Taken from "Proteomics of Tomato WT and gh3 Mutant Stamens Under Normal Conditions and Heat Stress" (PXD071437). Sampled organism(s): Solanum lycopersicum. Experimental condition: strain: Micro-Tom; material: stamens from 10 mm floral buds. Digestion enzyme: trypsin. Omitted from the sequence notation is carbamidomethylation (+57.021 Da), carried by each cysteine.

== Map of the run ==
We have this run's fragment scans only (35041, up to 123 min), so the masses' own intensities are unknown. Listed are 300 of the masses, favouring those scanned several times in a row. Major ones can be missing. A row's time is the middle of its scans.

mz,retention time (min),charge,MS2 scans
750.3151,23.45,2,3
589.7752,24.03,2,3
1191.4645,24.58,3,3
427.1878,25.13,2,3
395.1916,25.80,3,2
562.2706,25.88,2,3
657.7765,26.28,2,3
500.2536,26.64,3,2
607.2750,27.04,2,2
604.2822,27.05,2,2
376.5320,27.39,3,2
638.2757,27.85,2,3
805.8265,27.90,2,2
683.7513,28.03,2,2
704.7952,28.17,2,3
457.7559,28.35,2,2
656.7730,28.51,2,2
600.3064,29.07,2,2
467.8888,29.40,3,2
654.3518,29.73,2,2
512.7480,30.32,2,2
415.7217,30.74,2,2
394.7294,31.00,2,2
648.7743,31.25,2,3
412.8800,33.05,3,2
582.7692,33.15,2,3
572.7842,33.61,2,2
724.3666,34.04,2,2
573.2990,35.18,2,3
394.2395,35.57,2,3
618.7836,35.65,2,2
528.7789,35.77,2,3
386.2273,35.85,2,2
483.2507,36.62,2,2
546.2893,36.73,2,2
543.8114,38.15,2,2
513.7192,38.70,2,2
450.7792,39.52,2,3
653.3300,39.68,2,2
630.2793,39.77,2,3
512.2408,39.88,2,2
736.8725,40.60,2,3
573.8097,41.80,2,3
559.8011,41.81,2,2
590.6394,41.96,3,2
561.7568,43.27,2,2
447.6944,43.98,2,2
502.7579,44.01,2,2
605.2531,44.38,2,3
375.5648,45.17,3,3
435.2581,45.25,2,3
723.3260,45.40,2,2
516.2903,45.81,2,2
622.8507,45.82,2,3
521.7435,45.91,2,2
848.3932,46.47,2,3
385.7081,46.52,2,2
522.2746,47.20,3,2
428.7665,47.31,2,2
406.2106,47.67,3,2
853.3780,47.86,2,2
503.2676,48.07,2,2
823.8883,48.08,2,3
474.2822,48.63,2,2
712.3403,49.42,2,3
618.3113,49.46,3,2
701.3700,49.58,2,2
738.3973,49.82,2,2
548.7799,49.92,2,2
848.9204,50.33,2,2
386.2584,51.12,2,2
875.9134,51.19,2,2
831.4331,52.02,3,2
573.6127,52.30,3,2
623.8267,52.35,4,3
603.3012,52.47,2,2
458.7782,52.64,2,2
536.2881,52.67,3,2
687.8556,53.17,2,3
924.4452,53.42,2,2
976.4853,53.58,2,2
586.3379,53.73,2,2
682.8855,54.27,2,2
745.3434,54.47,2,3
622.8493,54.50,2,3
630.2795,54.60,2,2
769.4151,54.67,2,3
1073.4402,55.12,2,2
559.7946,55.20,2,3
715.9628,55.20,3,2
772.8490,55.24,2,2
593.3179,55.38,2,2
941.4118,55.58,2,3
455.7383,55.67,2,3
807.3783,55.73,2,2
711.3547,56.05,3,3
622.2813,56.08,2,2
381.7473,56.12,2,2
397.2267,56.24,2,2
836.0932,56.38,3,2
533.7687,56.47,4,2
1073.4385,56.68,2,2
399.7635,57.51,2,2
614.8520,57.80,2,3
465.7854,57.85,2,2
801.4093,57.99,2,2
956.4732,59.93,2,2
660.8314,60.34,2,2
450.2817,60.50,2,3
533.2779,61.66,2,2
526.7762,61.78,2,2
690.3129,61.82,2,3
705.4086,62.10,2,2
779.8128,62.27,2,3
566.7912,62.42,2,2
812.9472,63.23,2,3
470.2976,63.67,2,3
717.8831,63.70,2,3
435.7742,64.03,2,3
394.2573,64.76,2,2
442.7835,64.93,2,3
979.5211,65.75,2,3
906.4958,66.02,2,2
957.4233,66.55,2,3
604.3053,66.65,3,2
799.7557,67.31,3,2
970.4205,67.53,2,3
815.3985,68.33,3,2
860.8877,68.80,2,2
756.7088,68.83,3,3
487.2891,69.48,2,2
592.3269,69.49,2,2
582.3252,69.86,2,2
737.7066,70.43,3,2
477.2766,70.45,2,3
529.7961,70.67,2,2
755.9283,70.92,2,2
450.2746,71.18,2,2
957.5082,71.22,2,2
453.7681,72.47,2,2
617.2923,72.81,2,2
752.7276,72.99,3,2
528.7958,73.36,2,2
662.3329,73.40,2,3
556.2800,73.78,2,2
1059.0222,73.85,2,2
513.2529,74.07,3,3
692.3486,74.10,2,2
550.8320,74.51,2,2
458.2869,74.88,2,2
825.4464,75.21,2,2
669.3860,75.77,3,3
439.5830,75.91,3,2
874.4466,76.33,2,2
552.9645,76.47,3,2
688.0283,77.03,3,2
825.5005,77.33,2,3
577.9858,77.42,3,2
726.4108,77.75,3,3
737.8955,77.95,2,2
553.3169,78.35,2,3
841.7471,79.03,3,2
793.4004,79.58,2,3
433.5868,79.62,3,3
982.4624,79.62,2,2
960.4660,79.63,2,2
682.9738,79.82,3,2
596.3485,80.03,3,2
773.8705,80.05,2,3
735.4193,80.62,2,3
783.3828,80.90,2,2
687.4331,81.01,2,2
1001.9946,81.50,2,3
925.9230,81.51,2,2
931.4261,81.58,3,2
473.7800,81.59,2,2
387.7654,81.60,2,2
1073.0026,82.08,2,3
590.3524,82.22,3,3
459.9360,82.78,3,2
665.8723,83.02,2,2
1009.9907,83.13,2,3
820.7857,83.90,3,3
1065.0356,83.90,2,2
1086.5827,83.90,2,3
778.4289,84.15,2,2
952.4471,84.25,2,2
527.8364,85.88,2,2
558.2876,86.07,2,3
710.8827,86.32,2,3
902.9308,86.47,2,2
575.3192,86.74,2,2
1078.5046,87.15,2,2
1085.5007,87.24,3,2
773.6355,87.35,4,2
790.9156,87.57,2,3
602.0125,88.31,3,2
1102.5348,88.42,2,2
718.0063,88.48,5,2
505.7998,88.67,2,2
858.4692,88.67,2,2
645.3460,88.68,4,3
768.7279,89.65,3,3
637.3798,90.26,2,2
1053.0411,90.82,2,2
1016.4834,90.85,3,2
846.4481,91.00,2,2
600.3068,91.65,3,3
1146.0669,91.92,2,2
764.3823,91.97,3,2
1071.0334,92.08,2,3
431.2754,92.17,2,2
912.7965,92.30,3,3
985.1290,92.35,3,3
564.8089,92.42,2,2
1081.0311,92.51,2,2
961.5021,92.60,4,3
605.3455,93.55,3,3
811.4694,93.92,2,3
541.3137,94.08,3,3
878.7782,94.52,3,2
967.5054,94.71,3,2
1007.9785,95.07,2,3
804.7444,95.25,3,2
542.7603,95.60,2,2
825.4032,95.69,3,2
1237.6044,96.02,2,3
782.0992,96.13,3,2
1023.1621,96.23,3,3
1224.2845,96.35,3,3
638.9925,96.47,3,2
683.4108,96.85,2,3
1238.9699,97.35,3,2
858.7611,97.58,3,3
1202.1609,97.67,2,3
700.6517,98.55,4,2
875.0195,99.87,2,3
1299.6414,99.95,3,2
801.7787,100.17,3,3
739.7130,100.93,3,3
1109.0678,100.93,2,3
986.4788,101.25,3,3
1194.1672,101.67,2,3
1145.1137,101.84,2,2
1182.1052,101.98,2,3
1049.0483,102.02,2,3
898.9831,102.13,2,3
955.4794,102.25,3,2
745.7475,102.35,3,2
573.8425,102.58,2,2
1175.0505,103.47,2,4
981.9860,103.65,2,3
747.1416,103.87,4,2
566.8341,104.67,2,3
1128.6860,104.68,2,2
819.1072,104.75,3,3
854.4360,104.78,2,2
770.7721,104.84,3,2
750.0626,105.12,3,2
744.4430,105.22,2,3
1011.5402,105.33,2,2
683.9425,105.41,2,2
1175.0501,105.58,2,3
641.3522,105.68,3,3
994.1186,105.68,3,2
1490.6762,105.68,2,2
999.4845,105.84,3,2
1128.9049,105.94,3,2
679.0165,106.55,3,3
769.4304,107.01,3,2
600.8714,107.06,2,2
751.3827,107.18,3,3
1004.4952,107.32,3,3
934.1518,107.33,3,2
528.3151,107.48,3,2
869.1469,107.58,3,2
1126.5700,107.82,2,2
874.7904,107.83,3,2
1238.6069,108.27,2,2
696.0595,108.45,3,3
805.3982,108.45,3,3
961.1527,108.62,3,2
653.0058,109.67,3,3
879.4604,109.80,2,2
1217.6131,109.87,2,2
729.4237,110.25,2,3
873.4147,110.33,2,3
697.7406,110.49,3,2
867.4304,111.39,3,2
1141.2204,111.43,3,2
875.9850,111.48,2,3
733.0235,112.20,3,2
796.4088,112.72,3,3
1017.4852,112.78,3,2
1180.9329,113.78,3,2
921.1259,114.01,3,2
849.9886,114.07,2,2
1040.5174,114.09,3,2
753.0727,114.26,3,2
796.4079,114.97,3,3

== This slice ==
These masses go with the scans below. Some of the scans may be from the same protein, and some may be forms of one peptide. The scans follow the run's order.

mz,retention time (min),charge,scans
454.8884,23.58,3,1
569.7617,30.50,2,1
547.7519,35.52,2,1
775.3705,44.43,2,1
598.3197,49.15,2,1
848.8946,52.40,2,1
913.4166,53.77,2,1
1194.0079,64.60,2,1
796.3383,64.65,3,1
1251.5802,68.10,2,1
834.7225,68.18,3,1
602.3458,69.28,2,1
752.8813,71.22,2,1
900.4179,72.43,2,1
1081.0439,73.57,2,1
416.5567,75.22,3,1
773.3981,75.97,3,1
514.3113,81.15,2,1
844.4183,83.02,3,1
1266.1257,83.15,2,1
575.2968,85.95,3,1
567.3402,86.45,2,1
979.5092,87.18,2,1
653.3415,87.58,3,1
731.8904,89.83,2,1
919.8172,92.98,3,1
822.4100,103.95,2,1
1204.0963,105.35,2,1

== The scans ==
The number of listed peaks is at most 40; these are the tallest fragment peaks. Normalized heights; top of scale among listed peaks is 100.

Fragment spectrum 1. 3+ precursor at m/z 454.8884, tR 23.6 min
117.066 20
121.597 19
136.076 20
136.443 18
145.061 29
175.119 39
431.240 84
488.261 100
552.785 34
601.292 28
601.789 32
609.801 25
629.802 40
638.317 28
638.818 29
Peak annotations: y(1) +R = 175.119, y(7)^2+ = 431.240, y(8)^2+ +N = 488.261, y(9)^2+ +E = 552.785, y(10)^2+ +N = 609.801, y(11)^2+ +G = 638.317, b(2) +SG = 145.061, y(10)-NH3^2+ = 601.292, y(11)-NH3^2+ = 629.802, a(2) = 117.066, y(10)-NH3^2+ M+1 = 601.789, y(11)^2+ M+1 = 638.818
Possible identities:
* SGNENSFQRPAR [99%]

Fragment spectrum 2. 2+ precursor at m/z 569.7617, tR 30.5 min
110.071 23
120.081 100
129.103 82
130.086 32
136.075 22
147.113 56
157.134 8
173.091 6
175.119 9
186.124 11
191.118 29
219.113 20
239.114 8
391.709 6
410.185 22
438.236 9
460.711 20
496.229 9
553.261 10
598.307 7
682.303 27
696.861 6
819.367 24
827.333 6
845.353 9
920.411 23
Peak annotations: y(1) +K = 147.113, y(4) +GSF = 438.236, y(5) +D = 553.261, y(6) +E = 682.303, y(7) +H = 819.367, y(7)^2+ = 410.185, y(8) +T = 920.411, y(8)^2+ = 460.711, y(9)^2+ +A = 496.229, b(2) +FA = 219.113, b(8) = 845.353, y(1)-H2O = 129.103, y(1)-NH3 = 130.086, b(8)-H2O = 827.333, a(2) = 191.118, int. AT = 173.091, int. TH = 239.114, H immonium = 110.071, F immonium = 120.081
Possible identities:
* FATHEDGSFK [99%]

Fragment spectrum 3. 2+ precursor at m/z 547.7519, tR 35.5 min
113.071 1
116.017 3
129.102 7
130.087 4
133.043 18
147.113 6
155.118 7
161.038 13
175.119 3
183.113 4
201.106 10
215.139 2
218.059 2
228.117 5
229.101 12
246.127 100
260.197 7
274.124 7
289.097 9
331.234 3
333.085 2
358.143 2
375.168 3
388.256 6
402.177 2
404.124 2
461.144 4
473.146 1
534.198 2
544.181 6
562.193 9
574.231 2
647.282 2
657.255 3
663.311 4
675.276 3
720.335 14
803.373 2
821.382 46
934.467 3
Peak annotations: y(1) +K = 147.113, y(2) +L = 260.197, y(3) +A = 331.234, y(4) +G = 388.256, y(6) +DC = 663.311, y(7) +G = 720.335, y(8) +T = 821.382, y(9) +I = 934.467, b(2) +CI = 274.124, b(3) +T = 375.168, y(1)-H2O = 129.102, y(1)-NH3 = 130.087, y(8)-H2O = 803.373, a(1) = 133.043, a(2) = 246.127, int. IT = 215.139, int. CG = 218.059, int. CGA = 289.097, int. GDC = 333.085, int. CGAL = 402.177, int. DCGA = 404.124
Possible identities:
* CITGDCGALK [99%]

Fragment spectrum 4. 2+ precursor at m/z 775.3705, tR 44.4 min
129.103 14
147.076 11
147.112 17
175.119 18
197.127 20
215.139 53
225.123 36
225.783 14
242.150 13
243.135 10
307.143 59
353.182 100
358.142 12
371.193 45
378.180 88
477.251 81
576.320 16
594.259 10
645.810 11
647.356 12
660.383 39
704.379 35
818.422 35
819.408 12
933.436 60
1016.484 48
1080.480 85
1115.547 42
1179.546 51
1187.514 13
Peak annotations: y(1) +K = 147.112, y(2) +C = 307.143, y(3) +A = 378.180, y(4) +V = 477.251, y(5) +V = 576.320, y(6) +A = 647.356, y(7) +G = 704.379, y(8) +N = 818.422, y(9) +D = 933.436, y(10) +M(ox) = 1080.480, y(11) +V = 1179.546, b(2) +EL = 243.135, b(3) +Q = 371.193, y(1)-H2O = 129.103, y(10)-CH4SO = 1016.484, y(11)-CH4SO = 1115.547, b(2)-H2O = 225.123, b(3)-H2O = 353.182, a(2) = 215.139, int. LQ = 242.150
Possible identities:
* ELQVM(ox)DNGAVVACK [99%]

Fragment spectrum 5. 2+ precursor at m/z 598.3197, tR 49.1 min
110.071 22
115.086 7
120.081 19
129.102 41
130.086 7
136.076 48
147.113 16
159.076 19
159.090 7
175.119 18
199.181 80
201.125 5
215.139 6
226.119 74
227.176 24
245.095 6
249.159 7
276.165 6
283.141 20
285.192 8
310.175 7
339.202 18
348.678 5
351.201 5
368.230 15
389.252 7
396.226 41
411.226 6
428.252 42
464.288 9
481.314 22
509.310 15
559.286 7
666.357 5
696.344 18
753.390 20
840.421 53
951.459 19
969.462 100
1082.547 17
Peak annotations: y(1) +R = 175.119, y(2) +T = 276.165, y(3) +I = 389.252, y(5) +NY = 666.357, y(6) +S = 753.390, y(7) +S = 840.421, y(8) +E = 969.462, y(9) +L = 1082.547, b(2) +LL = 227.176, y(8)-H2O = 951.459, a(2) = 199.181, int. IT = 215.139, Y immonium = 136.076
Possible identities:
* LLESSNYITR [99%]

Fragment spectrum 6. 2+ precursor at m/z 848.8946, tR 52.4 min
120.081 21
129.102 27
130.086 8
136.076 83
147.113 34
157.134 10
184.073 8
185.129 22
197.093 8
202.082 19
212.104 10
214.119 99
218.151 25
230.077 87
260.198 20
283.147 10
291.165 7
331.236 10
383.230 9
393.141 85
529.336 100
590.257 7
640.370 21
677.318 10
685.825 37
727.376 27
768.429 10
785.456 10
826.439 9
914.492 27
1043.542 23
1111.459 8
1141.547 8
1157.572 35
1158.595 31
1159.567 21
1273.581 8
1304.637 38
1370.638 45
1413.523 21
Peak annotations: y(1) +K = 147.113, y(2) +A = 218.151, y(3) +L = 331.236, y(5) +PT = 529.336, y(7) +QQ = 785.456, y(8) +E = 914.492, y(9) +E = 1043.542, y(10) +N = 1157.572, y(11) +F = 1304.637, b(2) +ND = 230.077, b(3) +Y = 393.141, y(1)-H2O = 129.102, y(1)-NH3 = 130.086, y(6)-NH3 = 640.370, y(7)-NH3 = 768.429, a(2) = 202.082, int. LA-CO = 157.134, int. LA = 185.129, int. PTLA = 383.230, F immonium = 120.081, Y immonium = 136.076
Possible identities:
* NDYFNEEQQPTLAK [99%]
Further peaks fit a co-eluting peptide: VNLPNSDMVGHTGDIK (2+, m/z 848.92): b(2) = 214.119, y(2) = 260.198, y(7) = 727.376, y(8) = 826.439, y(12) = 1273.581, y(13) = 1370.638

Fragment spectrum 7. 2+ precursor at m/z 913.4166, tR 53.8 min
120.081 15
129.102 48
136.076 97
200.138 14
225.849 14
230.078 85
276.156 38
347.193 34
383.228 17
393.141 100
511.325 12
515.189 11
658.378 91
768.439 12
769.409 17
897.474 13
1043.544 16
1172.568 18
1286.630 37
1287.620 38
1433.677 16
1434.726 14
Against scan 6, this peptide measures about 129.04 Da heavier. The peaks in common include scan 6's b(2) and b(3). Moved by the same mass: that scan's y(1) to 276.156 (y(2) here), y(2) to 347.193 (y(3) here), y(5) to 658.378 (y(6) here), y(8) to 1043.544 (y(9) here), y(10) to 1286.630 (y(11) here).
Peak annotations: y(2) +KE = 276.156, y(3) +A = 347.193, y(6) +PTL = 658.378, y(9) +EQQ = 1043.544, y(11) +NE = 1286.630, b(2) +ND = 230.078, b(3) +Y = 393.141, y(7)-NH3 = 769.409, y(8)-NH3 = 897.474, int. AK = 200.138, int. PTLA = 383.228, int. PTLAK = 511.325, F immonium = 120.081, Y immonium = 136.076
Possible identities:
* NDYFNEEQQPTLAKE [99%]

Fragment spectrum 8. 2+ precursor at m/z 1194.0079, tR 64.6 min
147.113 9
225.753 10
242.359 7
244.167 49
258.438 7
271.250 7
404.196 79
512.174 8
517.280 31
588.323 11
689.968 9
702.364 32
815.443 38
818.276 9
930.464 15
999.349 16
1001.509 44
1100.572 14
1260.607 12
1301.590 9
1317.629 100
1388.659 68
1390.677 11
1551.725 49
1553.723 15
Peak annotations: y(1) +K = 147.113, y(2) +P = 244.167, y(3) +C = 404.196, y(4) +I = 517.280, y(5) +A = 588.323, y(6) +N = 702.364, y(7) +L = 815.443, y(8) +D = 930.464, y(9) +A = 1001.509, y(10) +V = 1100.572, y(11) +C = 1260.607, y(12) +G = 1317.629, y(13) +A = 1388.659, y(14) +Y = 1551.725, b(10) = 999.349, b(9)-H2O = 818.276
Possible identities:
* SSGGSGDCQYAGCVADLNAICPK [99%]

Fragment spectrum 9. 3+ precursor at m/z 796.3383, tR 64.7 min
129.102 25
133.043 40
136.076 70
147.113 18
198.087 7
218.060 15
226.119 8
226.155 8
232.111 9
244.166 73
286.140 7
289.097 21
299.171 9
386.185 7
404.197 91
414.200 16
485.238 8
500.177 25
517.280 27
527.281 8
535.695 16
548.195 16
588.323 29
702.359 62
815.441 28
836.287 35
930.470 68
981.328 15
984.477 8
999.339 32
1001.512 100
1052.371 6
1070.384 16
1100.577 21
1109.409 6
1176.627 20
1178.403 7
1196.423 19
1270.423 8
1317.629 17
The same neutral mass as scan 8, in a different charge state and at about the same time. Recurring here: scan 8's y(4), y(5), y(6), y(7), y(8), y(9), y(10) and y(12).
Peak annotations: y(1) +K = 147.113, y(2) +P = 244.166, y(3) +C = 404.197, y(4) +I = 517.280, y(5) +A = 588.323, y(6) +N = 702.359, y(7) +L = 815.441, y(8) +D = 930.470, y(9) +A = 1001.512, y(10) +V = 1100.577, y(12) +GC = 1317.629, b(7) = 548.195, b(9) +CQ = 836.287, b(10) +Y = 999.339, b(11) +A = 1070.384, y(1)-H2O = 129.102, y(2)-H2O = 226.155, y(3)-H2O = 386.185, y(9)-NH3 = 984.477, b(10)-H2O = 981.328, b(11)-H2O = 1052.371, b(13)-NH3 = 1270.423, int. GC = 218.060, int. VAD = 286.140, int. CQ = 289.097, int. LNA = 299.171, int. ADLN = 414.200, C(cam) immonium = 133.043, Y immonium = 136.076
Possible identities:
* SSGGSGDCQYAGCVADLNAICPK [99%]

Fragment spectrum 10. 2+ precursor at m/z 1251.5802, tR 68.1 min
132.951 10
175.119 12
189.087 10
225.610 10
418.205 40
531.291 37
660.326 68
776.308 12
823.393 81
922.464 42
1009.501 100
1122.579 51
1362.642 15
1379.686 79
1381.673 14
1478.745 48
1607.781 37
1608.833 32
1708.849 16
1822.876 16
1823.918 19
Peak annotations: y(1) +R = 175.119, y(3) +NE = 418.205, y(4) +I = 531.291, y(5) +E = 660.326, y(6) +Y = 823.393, y(7) +V = 922.464, y(8) +S = 1009.501, y(9) +L = 1122.579, y(11) +QE = 1379.686, y(12) +V = 1478.745, y(13) +E = 1607.781, y(14) +T = 1708.849, y(15) +N = 1822.876, b(2) +ST = 189.087, y(11)-NH3 = 1362.642, b(8)-H2O = 776.308
Possible identities:
* STSTDSTNTEVQELSVYEINER [99%]

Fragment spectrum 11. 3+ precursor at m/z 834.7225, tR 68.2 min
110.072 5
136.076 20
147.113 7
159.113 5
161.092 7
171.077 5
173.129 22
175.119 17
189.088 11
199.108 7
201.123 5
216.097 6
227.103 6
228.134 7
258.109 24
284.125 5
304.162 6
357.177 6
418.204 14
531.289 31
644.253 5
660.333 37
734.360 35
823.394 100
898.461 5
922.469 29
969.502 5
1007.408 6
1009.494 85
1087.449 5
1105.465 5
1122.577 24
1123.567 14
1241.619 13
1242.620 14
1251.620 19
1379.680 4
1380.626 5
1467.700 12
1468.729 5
The same neutral mass as scan 10, in a different charge state and at about the same time. Shared peaks include scan 10's y(3), y(4), y(5), y(6), y(7), y(8), y(9) and y(11).
Peak annotations: y(1) +R = 175.119, y(2) +E = 304.162, y(3) +N = 418.204, y(4) +I = 531.289, y(5) +E = 660.333, y(6) +Y = 823.394, y(7) +V = 922.469, y(8) +S = 1009.494, y(9) +L = 1122.577, y(10) +E = 1251.620, y(11) +Q = 1379.680, b(2) +ST = 189.088, b(2)-H2O = 171.077, b(3)-H2O = 258.109, b(11)-H2O = 1105.465, a(2) = 161.092, int. LS-CO = 173.129, int. LS = 201.123, int. TN = 216.097, int. VQ = 228.134, int. EVQ = 357.177, Y immonium = 136.076
Possible identities:
* STSTDSTNTEVQELSVYEINER [99%]

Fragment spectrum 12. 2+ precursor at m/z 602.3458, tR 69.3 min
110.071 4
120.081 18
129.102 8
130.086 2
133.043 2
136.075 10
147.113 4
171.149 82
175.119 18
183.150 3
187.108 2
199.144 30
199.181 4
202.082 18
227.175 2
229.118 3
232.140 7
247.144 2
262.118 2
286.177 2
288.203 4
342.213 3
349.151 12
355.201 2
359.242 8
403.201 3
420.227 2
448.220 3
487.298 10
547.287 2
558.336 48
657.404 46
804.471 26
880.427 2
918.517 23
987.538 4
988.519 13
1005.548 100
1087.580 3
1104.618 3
Peak annotations: y(1) +R = 175.119, y(2) +I = 288.203, y(3) +A = 359.242, y(4) +Q = 487.298, y(5) +A = 558.336, y(6) +V = 657.404, y(7) +F = 804.471, y(8) +N = 918.517, y(9) +S = 1005.548, y(10) +V = 1104.618, b(2) +VV = 199.144, b(3) +S = 286.177, b(5) +NF = 547.287, y(3)-NH3 = 342.213, y(9)-H2O = 987.538, y(9)-NH3 = 988.519, y(10)-NH3 = 1087.580, a(2) = 171.149, int. VS = 187.108, int. SN = 202.082, int. FV = 247.144, int. NF = 262.118, int. SNF = 349.151, int. VSNF = 448.220, F immonium = 120.081
Possible identities:
* VVSNFVAQAIR [50%]
* VVSNFVAQALR [50%]
Mass alone cannot separate the I and L versions.

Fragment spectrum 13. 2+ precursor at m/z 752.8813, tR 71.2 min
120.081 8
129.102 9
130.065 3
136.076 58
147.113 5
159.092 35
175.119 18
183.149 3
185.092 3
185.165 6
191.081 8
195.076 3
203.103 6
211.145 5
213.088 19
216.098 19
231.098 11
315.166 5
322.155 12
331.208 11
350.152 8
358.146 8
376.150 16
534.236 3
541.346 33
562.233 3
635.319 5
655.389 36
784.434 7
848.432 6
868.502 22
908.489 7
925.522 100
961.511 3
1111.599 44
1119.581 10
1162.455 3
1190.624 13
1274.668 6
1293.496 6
Peak annotations: y(1) +R = 175.119, y(3) +GV = 331.208, y(5) +PI = 541.346, y(6) +N = 655.389, y(8) +NV = 868.502, y(9) +G = 925.522, y(10) +W = 1111.599, y(11) +Y = 1274.668, b(2) +ET = 231.098, y(9)-NH3 = 908.489, b(2)-H2O = 213.088, b(3)-H2O = 376.150, b(4)-H2O = 562.233, a(2) = 203.103, int. PI-CO = 183.149, int. PI = 211.145, int. YW-CO = 322.155, int. YW = 350.152, Y immonium = 136.076, W immonium = 159.092
Possible identities:
* ETYWGNVNPIGVR [99%]

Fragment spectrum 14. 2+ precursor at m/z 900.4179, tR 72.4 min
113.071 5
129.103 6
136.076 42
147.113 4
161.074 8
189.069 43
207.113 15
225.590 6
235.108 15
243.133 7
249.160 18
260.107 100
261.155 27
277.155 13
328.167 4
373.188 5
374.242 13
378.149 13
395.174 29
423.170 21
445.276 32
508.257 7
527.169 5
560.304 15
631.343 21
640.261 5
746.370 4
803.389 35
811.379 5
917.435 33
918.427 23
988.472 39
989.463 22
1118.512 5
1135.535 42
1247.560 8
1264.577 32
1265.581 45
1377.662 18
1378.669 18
Peak annotations: y(1) +K = 147.113, y(2) +N = 261.155, y(3) +L = 374.242, y(4) +A = 445.276, y(5) +D = 560.304, y(6) +A = 631.343, y(7) +D = 746.370, y(8) +G = 803.389, y(9) +N = 917.435, y(10) +A = 988.472, y(11) +F = 1135.535, y(12) +E = 1264.577, y(13) +I = 1377.662, b(2) +GM = 189.069, b(3) +A = 260.107, b(4) +Y = 423.170, y(1)-H2O = 129.103, y(11)-NH3 = 1118.512, y(12)-NH3 = 1247.560, a(2) = 161.074, a(4) = 395.174, int. AY-CO = 207.113, int. AY = 235.108, int. IE = 243.133, int. YI-CO = 249.160, int. YI = 277.155, Y immonium = 136.076, y(12) M+1 = 1265.581, y(13) M+1 = 1378.669
Possible identities:
* GMAYIEFANGDADALNK [99%]

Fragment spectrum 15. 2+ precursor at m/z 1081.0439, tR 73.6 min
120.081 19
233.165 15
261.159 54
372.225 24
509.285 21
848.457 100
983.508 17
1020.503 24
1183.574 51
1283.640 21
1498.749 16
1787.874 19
Peak annotations: y(3) +PQK = 372.225, y(4) +H = 509.285, y(7) +PLE = 848.457, y(9) +GD = 1020.503, y(10) +Y = 1183.574, y(16) = 1787.874, b(2) +FL = 261.159, a(2) = 233.165, F immonium = 120.081
Possible identities:
* FLLTSTSEVYGDPLEHPQK [90%]

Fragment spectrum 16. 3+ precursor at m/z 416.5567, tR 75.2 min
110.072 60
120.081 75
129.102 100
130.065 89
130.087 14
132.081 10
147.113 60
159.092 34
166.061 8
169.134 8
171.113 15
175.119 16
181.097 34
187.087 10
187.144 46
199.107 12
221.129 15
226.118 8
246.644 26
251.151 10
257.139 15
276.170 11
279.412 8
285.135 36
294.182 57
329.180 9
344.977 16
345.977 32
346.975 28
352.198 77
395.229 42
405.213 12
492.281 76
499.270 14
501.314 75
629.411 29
Peak annotations: y(1) +K = 147.113, y(2) +F = 294.182, y(3) +T = 395.229, y(4) +P = 492.281, y(4)^2+ = 246.644, b(3) +TIH = 352.198, b(4) +F = 499.270, y(1)-H2O = 129.102, y(1)-NH3 = 130.087, y(2)-H2O = 276.170, a(2) = 187.144, int. PT-CO = 171.113, int. PT-H2O = 181.097, int. PT = 199.107, int. IH = 251.151, int. HF-CO = 257.139, int. HF = 285.135, H immonium = 110.072, F immonium = 120.081, W immonium = 159.092
Possible identities:
* TIHFWAPTFK [99%]

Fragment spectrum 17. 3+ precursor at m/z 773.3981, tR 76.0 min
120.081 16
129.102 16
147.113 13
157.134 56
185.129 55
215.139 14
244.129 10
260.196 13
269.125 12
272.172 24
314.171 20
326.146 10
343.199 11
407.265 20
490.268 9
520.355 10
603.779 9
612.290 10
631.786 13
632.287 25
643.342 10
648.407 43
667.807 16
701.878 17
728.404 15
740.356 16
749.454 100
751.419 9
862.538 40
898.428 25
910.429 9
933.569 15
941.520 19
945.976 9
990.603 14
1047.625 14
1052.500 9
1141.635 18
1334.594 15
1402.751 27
Peak annotations: y(2) +PR = 272.172, y(6) = 728.404, y(8) +NV = 941.520, y(10) +SL = 1141.635, y(13) +GGF = 1402.751, y(13)^2+ = 701.878, y(14)^2+ +V = 751.419, b(2) +AL = 185.129, b(3) +E = 314.171, a(2) = 157.134, F immonium = 120.081
Possible identities:
* ALELDGSEVGGFSLNVQEAKPR isolated at M+2 [90%]

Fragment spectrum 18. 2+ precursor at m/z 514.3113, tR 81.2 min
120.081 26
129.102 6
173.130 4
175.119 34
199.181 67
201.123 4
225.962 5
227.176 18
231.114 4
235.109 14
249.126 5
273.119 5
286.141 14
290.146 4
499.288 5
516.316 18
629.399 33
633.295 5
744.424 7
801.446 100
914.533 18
Peak annotations: y(1) +R = 175.119, y(2) +D = 290.146, y(4) +LL = 516.316, y(5) +I = 629.399, y(6) +D = 744.424, y(7) +G = 801.446, y(8) +L = 914.533, b(2) +LL = 227.176, y(2)-NH3 = 273.119, y(4)-NH3 = 499.288, a(2) = 199.181, int. LGD = 286.141
Possible identities:
* LLGDILLDR [99%]

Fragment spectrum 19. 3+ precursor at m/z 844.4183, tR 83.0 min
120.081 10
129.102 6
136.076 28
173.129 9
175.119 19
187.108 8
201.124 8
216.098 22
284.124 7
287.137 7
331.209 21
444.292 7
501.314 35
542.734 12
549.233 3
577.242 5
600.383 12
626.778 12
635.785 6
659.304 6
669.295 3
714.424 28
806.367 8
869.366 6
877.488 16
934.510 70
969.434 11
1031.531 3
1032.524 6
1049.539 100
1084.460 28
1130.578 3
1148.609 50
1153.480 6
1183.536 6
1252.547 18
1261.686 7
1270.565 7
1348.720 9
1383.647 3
Peak annotations: y(1) +R = 175.119, y(3) +GV = 331.209, y(4) +I = 444.292, y(5) +G = 501.314, y(6) +V = 600.383, y(7) +N = 714.424, y(8) +Y = 877.488, y(9) +G = 934.510, y(10) +D = 1049.539, y(11) +V = 1148.609, y(12) +L = 1261.686, y(13) +S = 1348.720, b(2) +TN = 216.098, b(3) +A = 287.137, b(6) +EKD = 659.304, b(7) +F = 806.367, b(8) +Y = 969.434, b(9) +D = 1084.460, b(9)^2+ = 542.734, b(10) +V = 1183.536, b(11) +S = 1270.565, b(11)^2+ = 635.785, b(12) +L = 1383.647, y(10)-H2O = 1031.531, y(10)-NH3 = 1032.524, b(11)-H2O = 1252.547, b(11)-H2O^2+ = 626.778, int. SL-CO = 173.129, int. VS = 187.108, int. SL = 201.124, F immonium = 120.081, Y immonium = 136.076
Possible identities:
* TNAEKDFYDVSLVDGYNVGIGVR [99%]

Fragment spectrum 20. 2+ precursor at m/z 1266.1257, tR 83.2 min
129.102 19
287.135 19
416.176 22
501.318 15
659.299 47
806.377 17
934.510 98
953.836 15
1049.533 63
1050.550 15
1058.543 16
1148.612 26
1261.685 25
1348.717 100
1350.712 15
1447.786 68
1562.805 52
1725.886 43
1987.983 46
The same neutral mass as scan 19, at another charge and at about the same time. Shared peaks include scan 19's b(6), b(7), y(5), y(9), y(10), y(11), y(12) and y(13).
Peak annotations: y(5) = 501.318, y(9) = 934.510, y(10) +D = 1049.533, y(11) +V = 1148.612, y(12) +L = 1261.685, y(13) +S = 1348.717, y(14) +V = 1447.786, y(15) +D = 1562.805, y(16) +Y = 1725.886, y(18) +DF = 1987.983, y(19)^2+ +K = 1058.543, b(3) +TNA = 287.135, b(4) +E = 416.176, b(6) +KD = 659.299, b(7) +F = 806.377
Possible identities:
* TNAEKDFYDVSLVDGYNVGIGVR [99%]

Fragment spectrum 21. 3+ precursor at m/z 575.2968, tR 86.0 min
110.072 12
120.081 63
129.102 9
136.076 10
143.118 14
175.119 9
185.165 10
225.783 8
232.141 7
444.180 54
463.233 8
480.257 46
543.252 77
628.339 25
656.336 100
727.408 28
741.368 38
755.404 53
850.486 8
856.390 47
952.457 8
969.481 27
Peak annotations: y(1) +R = 175.119, y(2) +G = 232.141, y(4) +FT = 480.257, y(6) +NF = 741.368, y(7) +D = 856.390, y(8) +I = 969.481, b(4) = 444.180, b(5) +V = 543.252, b(6) +I = 656.336, b(7) +V = 755.404, y(4)-NH3 = 463.233, y(8)-NH3 = 952.457, b(8)-H2O = 850.486, a(6) = 628.339, a(7) = 727.408, F immonium = 120.081
Possible identities:
* RGDDVIVIDNFFTGR [99%]

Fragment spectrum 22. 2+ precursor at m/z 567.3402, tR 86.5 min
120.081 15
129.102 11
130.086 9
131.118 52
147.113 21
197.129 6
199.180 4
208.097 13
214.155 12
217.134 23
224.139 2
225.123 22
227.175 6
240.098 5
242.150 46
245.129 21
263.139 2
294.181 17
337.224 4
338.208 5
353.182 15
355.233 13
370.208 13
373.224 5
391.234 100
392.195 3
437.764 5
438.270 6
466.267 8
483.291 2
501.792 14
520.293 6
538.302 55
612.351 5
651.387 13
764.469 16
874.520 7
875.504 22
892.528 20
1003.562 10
Peak annotations: y(1) +K = 147.113, y(2) +F = 294.181, y(3) +P = 391.234, y(4) +F = 538.302, y(5) +I = 651.387, y(6) +L = 764.469, y(7) +Q = 892.528, b(2) +LQ = 242.150, b(3) +Q = 370.208, b(4) +L = 483.291, y(1)-H2O = 129.102, y(1)-NH3 = 130.086, y(3)-H2O = 373.224, y(4)-H2O = 520.293, y(7)-NH3 = 875.504, y(8)-NH3 = 1003.562, b(2)-H2O = 224.139, b(2)-NH3 = 225.123, b(3)-NH3 = 353.182, b(4)-NH3 = 466.267, a(2) = 214.155, int. LI-CO = 199.180, int. FP-CO = 217.134, int. LI = 227.175, int. FP = 245.129, int. QLI = 355.233, int. FPF = 392.195, F immonium = 120.081
Possible identities:
* LQQLIFPFK [99%]

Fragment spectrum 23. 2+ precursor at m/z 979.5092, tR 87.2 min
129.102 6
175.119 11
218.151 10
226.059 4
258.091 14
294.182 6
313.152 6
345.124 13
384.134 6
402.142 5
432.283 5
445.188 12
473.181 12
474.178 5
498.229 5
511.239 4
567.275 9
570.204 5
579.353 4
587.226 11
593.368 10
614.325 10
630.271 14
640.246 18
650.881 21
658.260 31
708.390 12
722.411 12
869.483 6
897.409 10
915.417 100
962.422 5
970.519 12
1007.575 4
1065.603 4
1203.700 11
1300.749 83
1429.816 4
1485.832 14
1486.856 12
Peak annotations: y(2) +AK = 218.151, y(4) +TI = 432.283, y(5) +F = 579.353, y(6) +E = 708.390, y(9) +SLV = 1007.575, y(11) +PV = 1203.700, y(12) +P = 1300.749, y(12)^2+ = 650.881, y(15) +GGA = 1485.832, b(2) +CP = 258.091, b(3) +S = 345.124, b(4) +G = 402.142, b(5) +A = 473.181, b(7) +GG = 587.226, b(8) +A = 658.260, y(1)-H2O = 129.102, b(4)-H2O = 384.134, b(8)-H2O = 640.246, a(5) = 445.188, a(8) = 630.271, int. PPV = 294.182, int. PSGA = 313.152, int. PPVSLV = 593.368
Possible identities:
* CPSGAGGAPPVSLVEFTIAK [99%]

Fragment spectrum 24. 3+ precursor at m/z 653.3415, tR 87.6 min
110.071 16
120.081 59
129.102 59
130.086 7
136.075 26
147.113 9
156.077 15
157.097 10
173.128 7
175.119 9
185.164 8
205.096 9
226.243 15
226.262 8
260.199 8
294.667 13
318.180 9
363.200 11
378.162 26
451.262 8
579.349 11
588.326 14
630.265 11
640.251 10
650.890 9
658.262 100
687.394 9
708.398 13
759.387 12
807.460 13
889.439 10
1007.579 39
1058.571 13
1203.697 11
The same neutral mass as scan 23, at another charge and at about the same time. Shared peaks include scan 23's b(8), y(5), y(6), y(9), y(11) and y(12)^2+.
Peak annotations: y(1) +K = 147.113, y(5) = 579.349, y(6) +E = 708.398, y(7) +V = 807.460, y(9) +SL = 1007.579, y(11) +PV = 1203.697, y(12)^2+ +P = 650.890, b(8) = 658.262, y(1)-H2O = 129.102, y(1)-NH3 = 130.086, b(8)-H2O = 640.251, a(8) = 630.265, F immonium = 120.081
Possible identities:
* CPSGAGGAPPVSLVEFTIAK [90%]

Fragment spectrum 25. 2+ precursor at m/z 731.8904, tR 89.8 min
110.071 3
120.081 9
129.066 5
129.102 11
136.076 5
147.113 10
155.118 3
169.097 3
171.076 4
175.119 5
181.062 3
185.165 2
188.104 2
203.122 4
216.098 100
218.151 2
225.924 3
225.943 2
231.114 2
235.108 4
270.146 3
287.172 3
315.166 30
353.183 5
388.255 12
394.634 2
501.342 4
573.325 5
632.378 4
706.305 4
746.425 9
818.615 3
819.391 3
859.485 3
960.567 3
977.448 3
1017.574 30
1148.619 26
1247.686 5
Peak annotations: y(1) +K = 147.113, y(2) +A = 218.151, y(4) +GL = 388.255, y(5) +L = 501.342, y(6) +M = 632.378, y(7) +N = 746.425, y(9) +TL = 960.567, y(10) +G = 1017.574, y(11) +M = 1148.619, y(12) +V = 1247.686, b(2) +TN = 216.098, b(3) +V = 315.166, y(1)-H2O = 129.102, a(2) = 188.104, a(3) = 287.172, int. VM-CO = 203.122, int. VM = 231.114
Possible identities:
* TNVMGTLNMLGLAK [99%]

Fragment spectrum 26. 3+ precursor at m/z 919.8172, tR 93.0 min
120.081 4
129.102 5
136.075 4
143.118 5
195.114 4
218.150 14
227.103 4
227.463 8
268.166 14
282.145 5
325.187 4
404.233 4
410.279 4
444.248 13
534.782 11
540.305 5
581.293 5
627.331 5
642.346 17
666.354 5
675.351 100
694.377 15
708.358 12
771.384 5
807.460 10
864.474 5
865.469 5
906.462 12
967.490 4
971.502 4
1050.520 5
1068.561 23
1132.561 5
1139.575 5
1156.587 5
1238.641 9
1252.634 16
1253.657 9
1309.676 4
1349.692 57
Peak annotations: y(2) +AK = 218.150, y(4) +PE = 444.248, y(6) +PT = 642.346, y(7) +E = 771.384, y(9) +TV = 971.502, y(10) +P = 1068.561, y(10)^2+ = 534.782, y(12) +PS = 1252.634, y(13) +P = 1349.692, y(13)^2+ = 675.351, b(3) +GIP = 268.166, b(4) +G = 325.187, b(9) = 864.474, b(12) +LCT = 1238.641, b(13) +A = 1309.676, y(1)-H2O = 129.102, y(13)-H2O^2+ = 666.354, a(2) = 143.118, int. PP = 195.114, int. EP = 227.103, int. PPS = 282.145, int. PSELL = 540.305, int. PGLPSE = 581.293
Possible identities:
* GIPGLPSELLCTAVPPSPTVEPTPEAK [99%]

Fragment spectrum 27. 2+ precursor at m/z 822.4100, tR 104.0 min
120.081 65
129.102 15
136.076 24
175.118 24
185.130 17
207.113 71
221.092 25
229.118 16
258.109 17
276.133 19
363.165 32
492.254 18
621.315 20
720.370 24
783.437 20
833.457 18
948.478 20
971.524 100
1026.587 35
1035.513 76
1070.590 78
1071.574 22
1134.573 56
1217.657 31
Peak annotations: y(1) +R = 175.118, y(4) +GLM(ox) = 492.254, y(6) +VE = 720.370, y(7) +L = 833.457, y(8) +D = 948.478, y(9) +S = 1035.513, y(10) +V = 1134.573, b(3) +SFQ = 363.165, y(11)-CH4SO = 1217.657, a(2) = 207.113, int. DL = 229.118, int. FQ = 276.133, F immonium = 120.081
Possible identities:
* SFQFVSDLVEGLM(ox)R [99%]

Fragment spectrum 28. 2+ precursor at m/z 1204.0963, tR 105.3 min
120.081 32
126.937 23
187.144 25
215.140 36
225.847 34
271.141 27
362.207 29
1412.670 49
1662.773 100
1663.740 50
Peak annotations: y(12) = 1412.670, y(14) +SY = 1662.773, b(2) +TL = 215.140, b(3) +F = 362.207, a(2) = 187.144, int. VGN = 271.141, F immonium = 120.081
Possible identities:
* TLFVGNLSYSVEQADVENFFK [60%]

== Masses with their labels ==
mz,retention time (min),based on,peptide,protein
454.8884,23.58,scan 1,SGNENSFQRPAR,RRM domain-containing protein (A0A3Q7EVB2)
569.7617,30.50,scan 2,FATHEDGSFK,RRM domain-containing protein (A0A3Q7EVB2)
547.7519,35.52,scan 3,CITGDCGALK,Pathogenesis-related protein 5-like (A0A3Q7H2L1)
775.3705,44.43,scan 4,ELQVM(ox)DNGAVVACK,Pathogenesis-related protein 5-like (A0A3Q7H2L1)
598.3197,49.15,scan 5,LLESSNYITR,MO25-like protein At5g47540 (A0A3Q7GPU6)
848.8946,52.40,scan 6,NDYFNEEQQPTLAK,Mitochondrial pyruvate carrier (A0A3Q7IRM9)
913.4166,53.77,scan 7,NDYFNEEQQPTLAKE,Mitochondrial pyruvate carrier (A0A3Q7IRM9)
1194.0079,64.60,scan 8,SSGGSGDCQYAGCVADLNAICPK,Pathogenesis-related protein 5-like (A0A3Q7H2L1)
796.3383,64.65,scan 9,SSGGSGDCQYAGCVADLNAICPK,Pathogenesis-related protein 5-like (A0A3Q7H2L1)
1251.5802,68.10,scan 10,STSTDSTNTEVQELSVYEINER,aoc
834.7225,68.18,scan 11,STSTDSTNTEVQELSVYEINER,aoc
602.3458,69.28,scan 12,VVSNFVAQAIR (I or L uncertain),UDP-glucuronate decarboxylase (A0A3Q7IP63)
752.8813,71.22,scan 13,ETYWGNVNPIGVR,UDP-glucuronate decarboxylase (A0A3Q7IP63)
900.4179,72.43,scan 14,GMAYIEFANGDADALNK,RRM domain-containing protein (A0A3Q7EVB2)
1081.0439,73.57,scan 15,FLLTSTSEVYGDPLEHPQK,UDP-glucuronate decarboxylase (A0A3Q7IP63)
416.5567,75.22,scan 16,TIHFWAPTFK,Mitochondrial pyruvate carrier (A0A3Q7IRM9)
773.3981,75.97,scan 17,ALELDGSEVGGFSLNVQEAKPR isolated at M+2,RRM domain-containing protein (A0A3Q7EVB2)
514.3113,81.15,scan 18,LLGDILLDR,MO25-like protein At5g47540 (A0A3Q7GPU6)
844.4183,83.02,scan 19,TNAEKDFYDVSLVDGYNVGIGVR,Pathogenesis-related protein 5-like (A0A3Q7H2L1)
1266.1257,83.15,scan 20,TNAEKDFYDVSLVDGYNVGIGVR,Pathogenesis-related protein 5-like (A0A3Q7H2L1)
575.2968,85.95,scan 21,RGDDVIVIDNFFTGR,UDP-glucuronate decarboxylase (A0A3Q7IP63)
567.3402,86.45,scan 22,LQQLIFPFK,aoc
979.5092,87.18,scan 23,CPSGAGGAPPVSLVEFTIAK,Pathogenesis-related protein 5-like (A0A3Q7H2L1)
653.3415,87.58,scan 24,CPSGAGGAPPVSLVEFTIAK,Pathogenesis-related protein 5-like (A0A3Q7H2L1)
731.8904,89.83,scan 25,TNVMGTLNMLGLAK,UDP-glucuronate decarboxylase (A0A3Q7IP63)
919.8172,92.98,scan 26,GIPGLPSELLCTAVPPSPTVEPTPEAK,aoc
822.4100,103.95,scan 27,SFQFVSDLVEGLM(ox)R,a variant or close relative of UDP-glucuronate decarboxylase (A0A3Q7IP63)
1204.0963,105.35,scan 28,TLFVGNLSYSVEQADVENFFK (uncertain),"RRM domain-containing protein (A0A3Q7EVB2), if the peptide is right"

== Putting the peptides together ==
- Scans 1, 2, 14 and 17: 4 peptides of RRM domain-containing protein (LOC544064, A0A3Q7EVB2). These scans cover residues 402-411, 455-466 and 515-553 of its 635 residues. Scan 28 may belong here too.
- Scans 3, 4, 8, 9, 19, 20, 23 and 24: 5 peptides of Pathogenesis-related protein 5-like (A0A3Q7H2L1). These scans cover residues 91-180 of its 247 residues.
- Scans 5 and 18: 2 peptides of MO25-like protein At5g47540 (LOC101248878, A0A3Q7GPU6). These scans cover residues 220-229 and 235-243 of its 341 residues.
- Scans 6, 7 and 16: 3 peptides of Mitochondrial pyruvate carrier (LOC101252040, A0A3Q7IRM9). These scans cover residues 18-27 and 95-109 of its 109 residues.
- Scans 10, 11, 22 and 26: 3 peptides of allene-oxide cyclase (aoc, Q9LEG5). These scans cover residues 63-84, 188-196 and 205-231 of its 244 residues.
- Scans 12, 13, 15, 21, 25 and 27: 6 peptides of UDP-glucuronate decarboxylase (A0A3Q7IP63) or of its close relatives.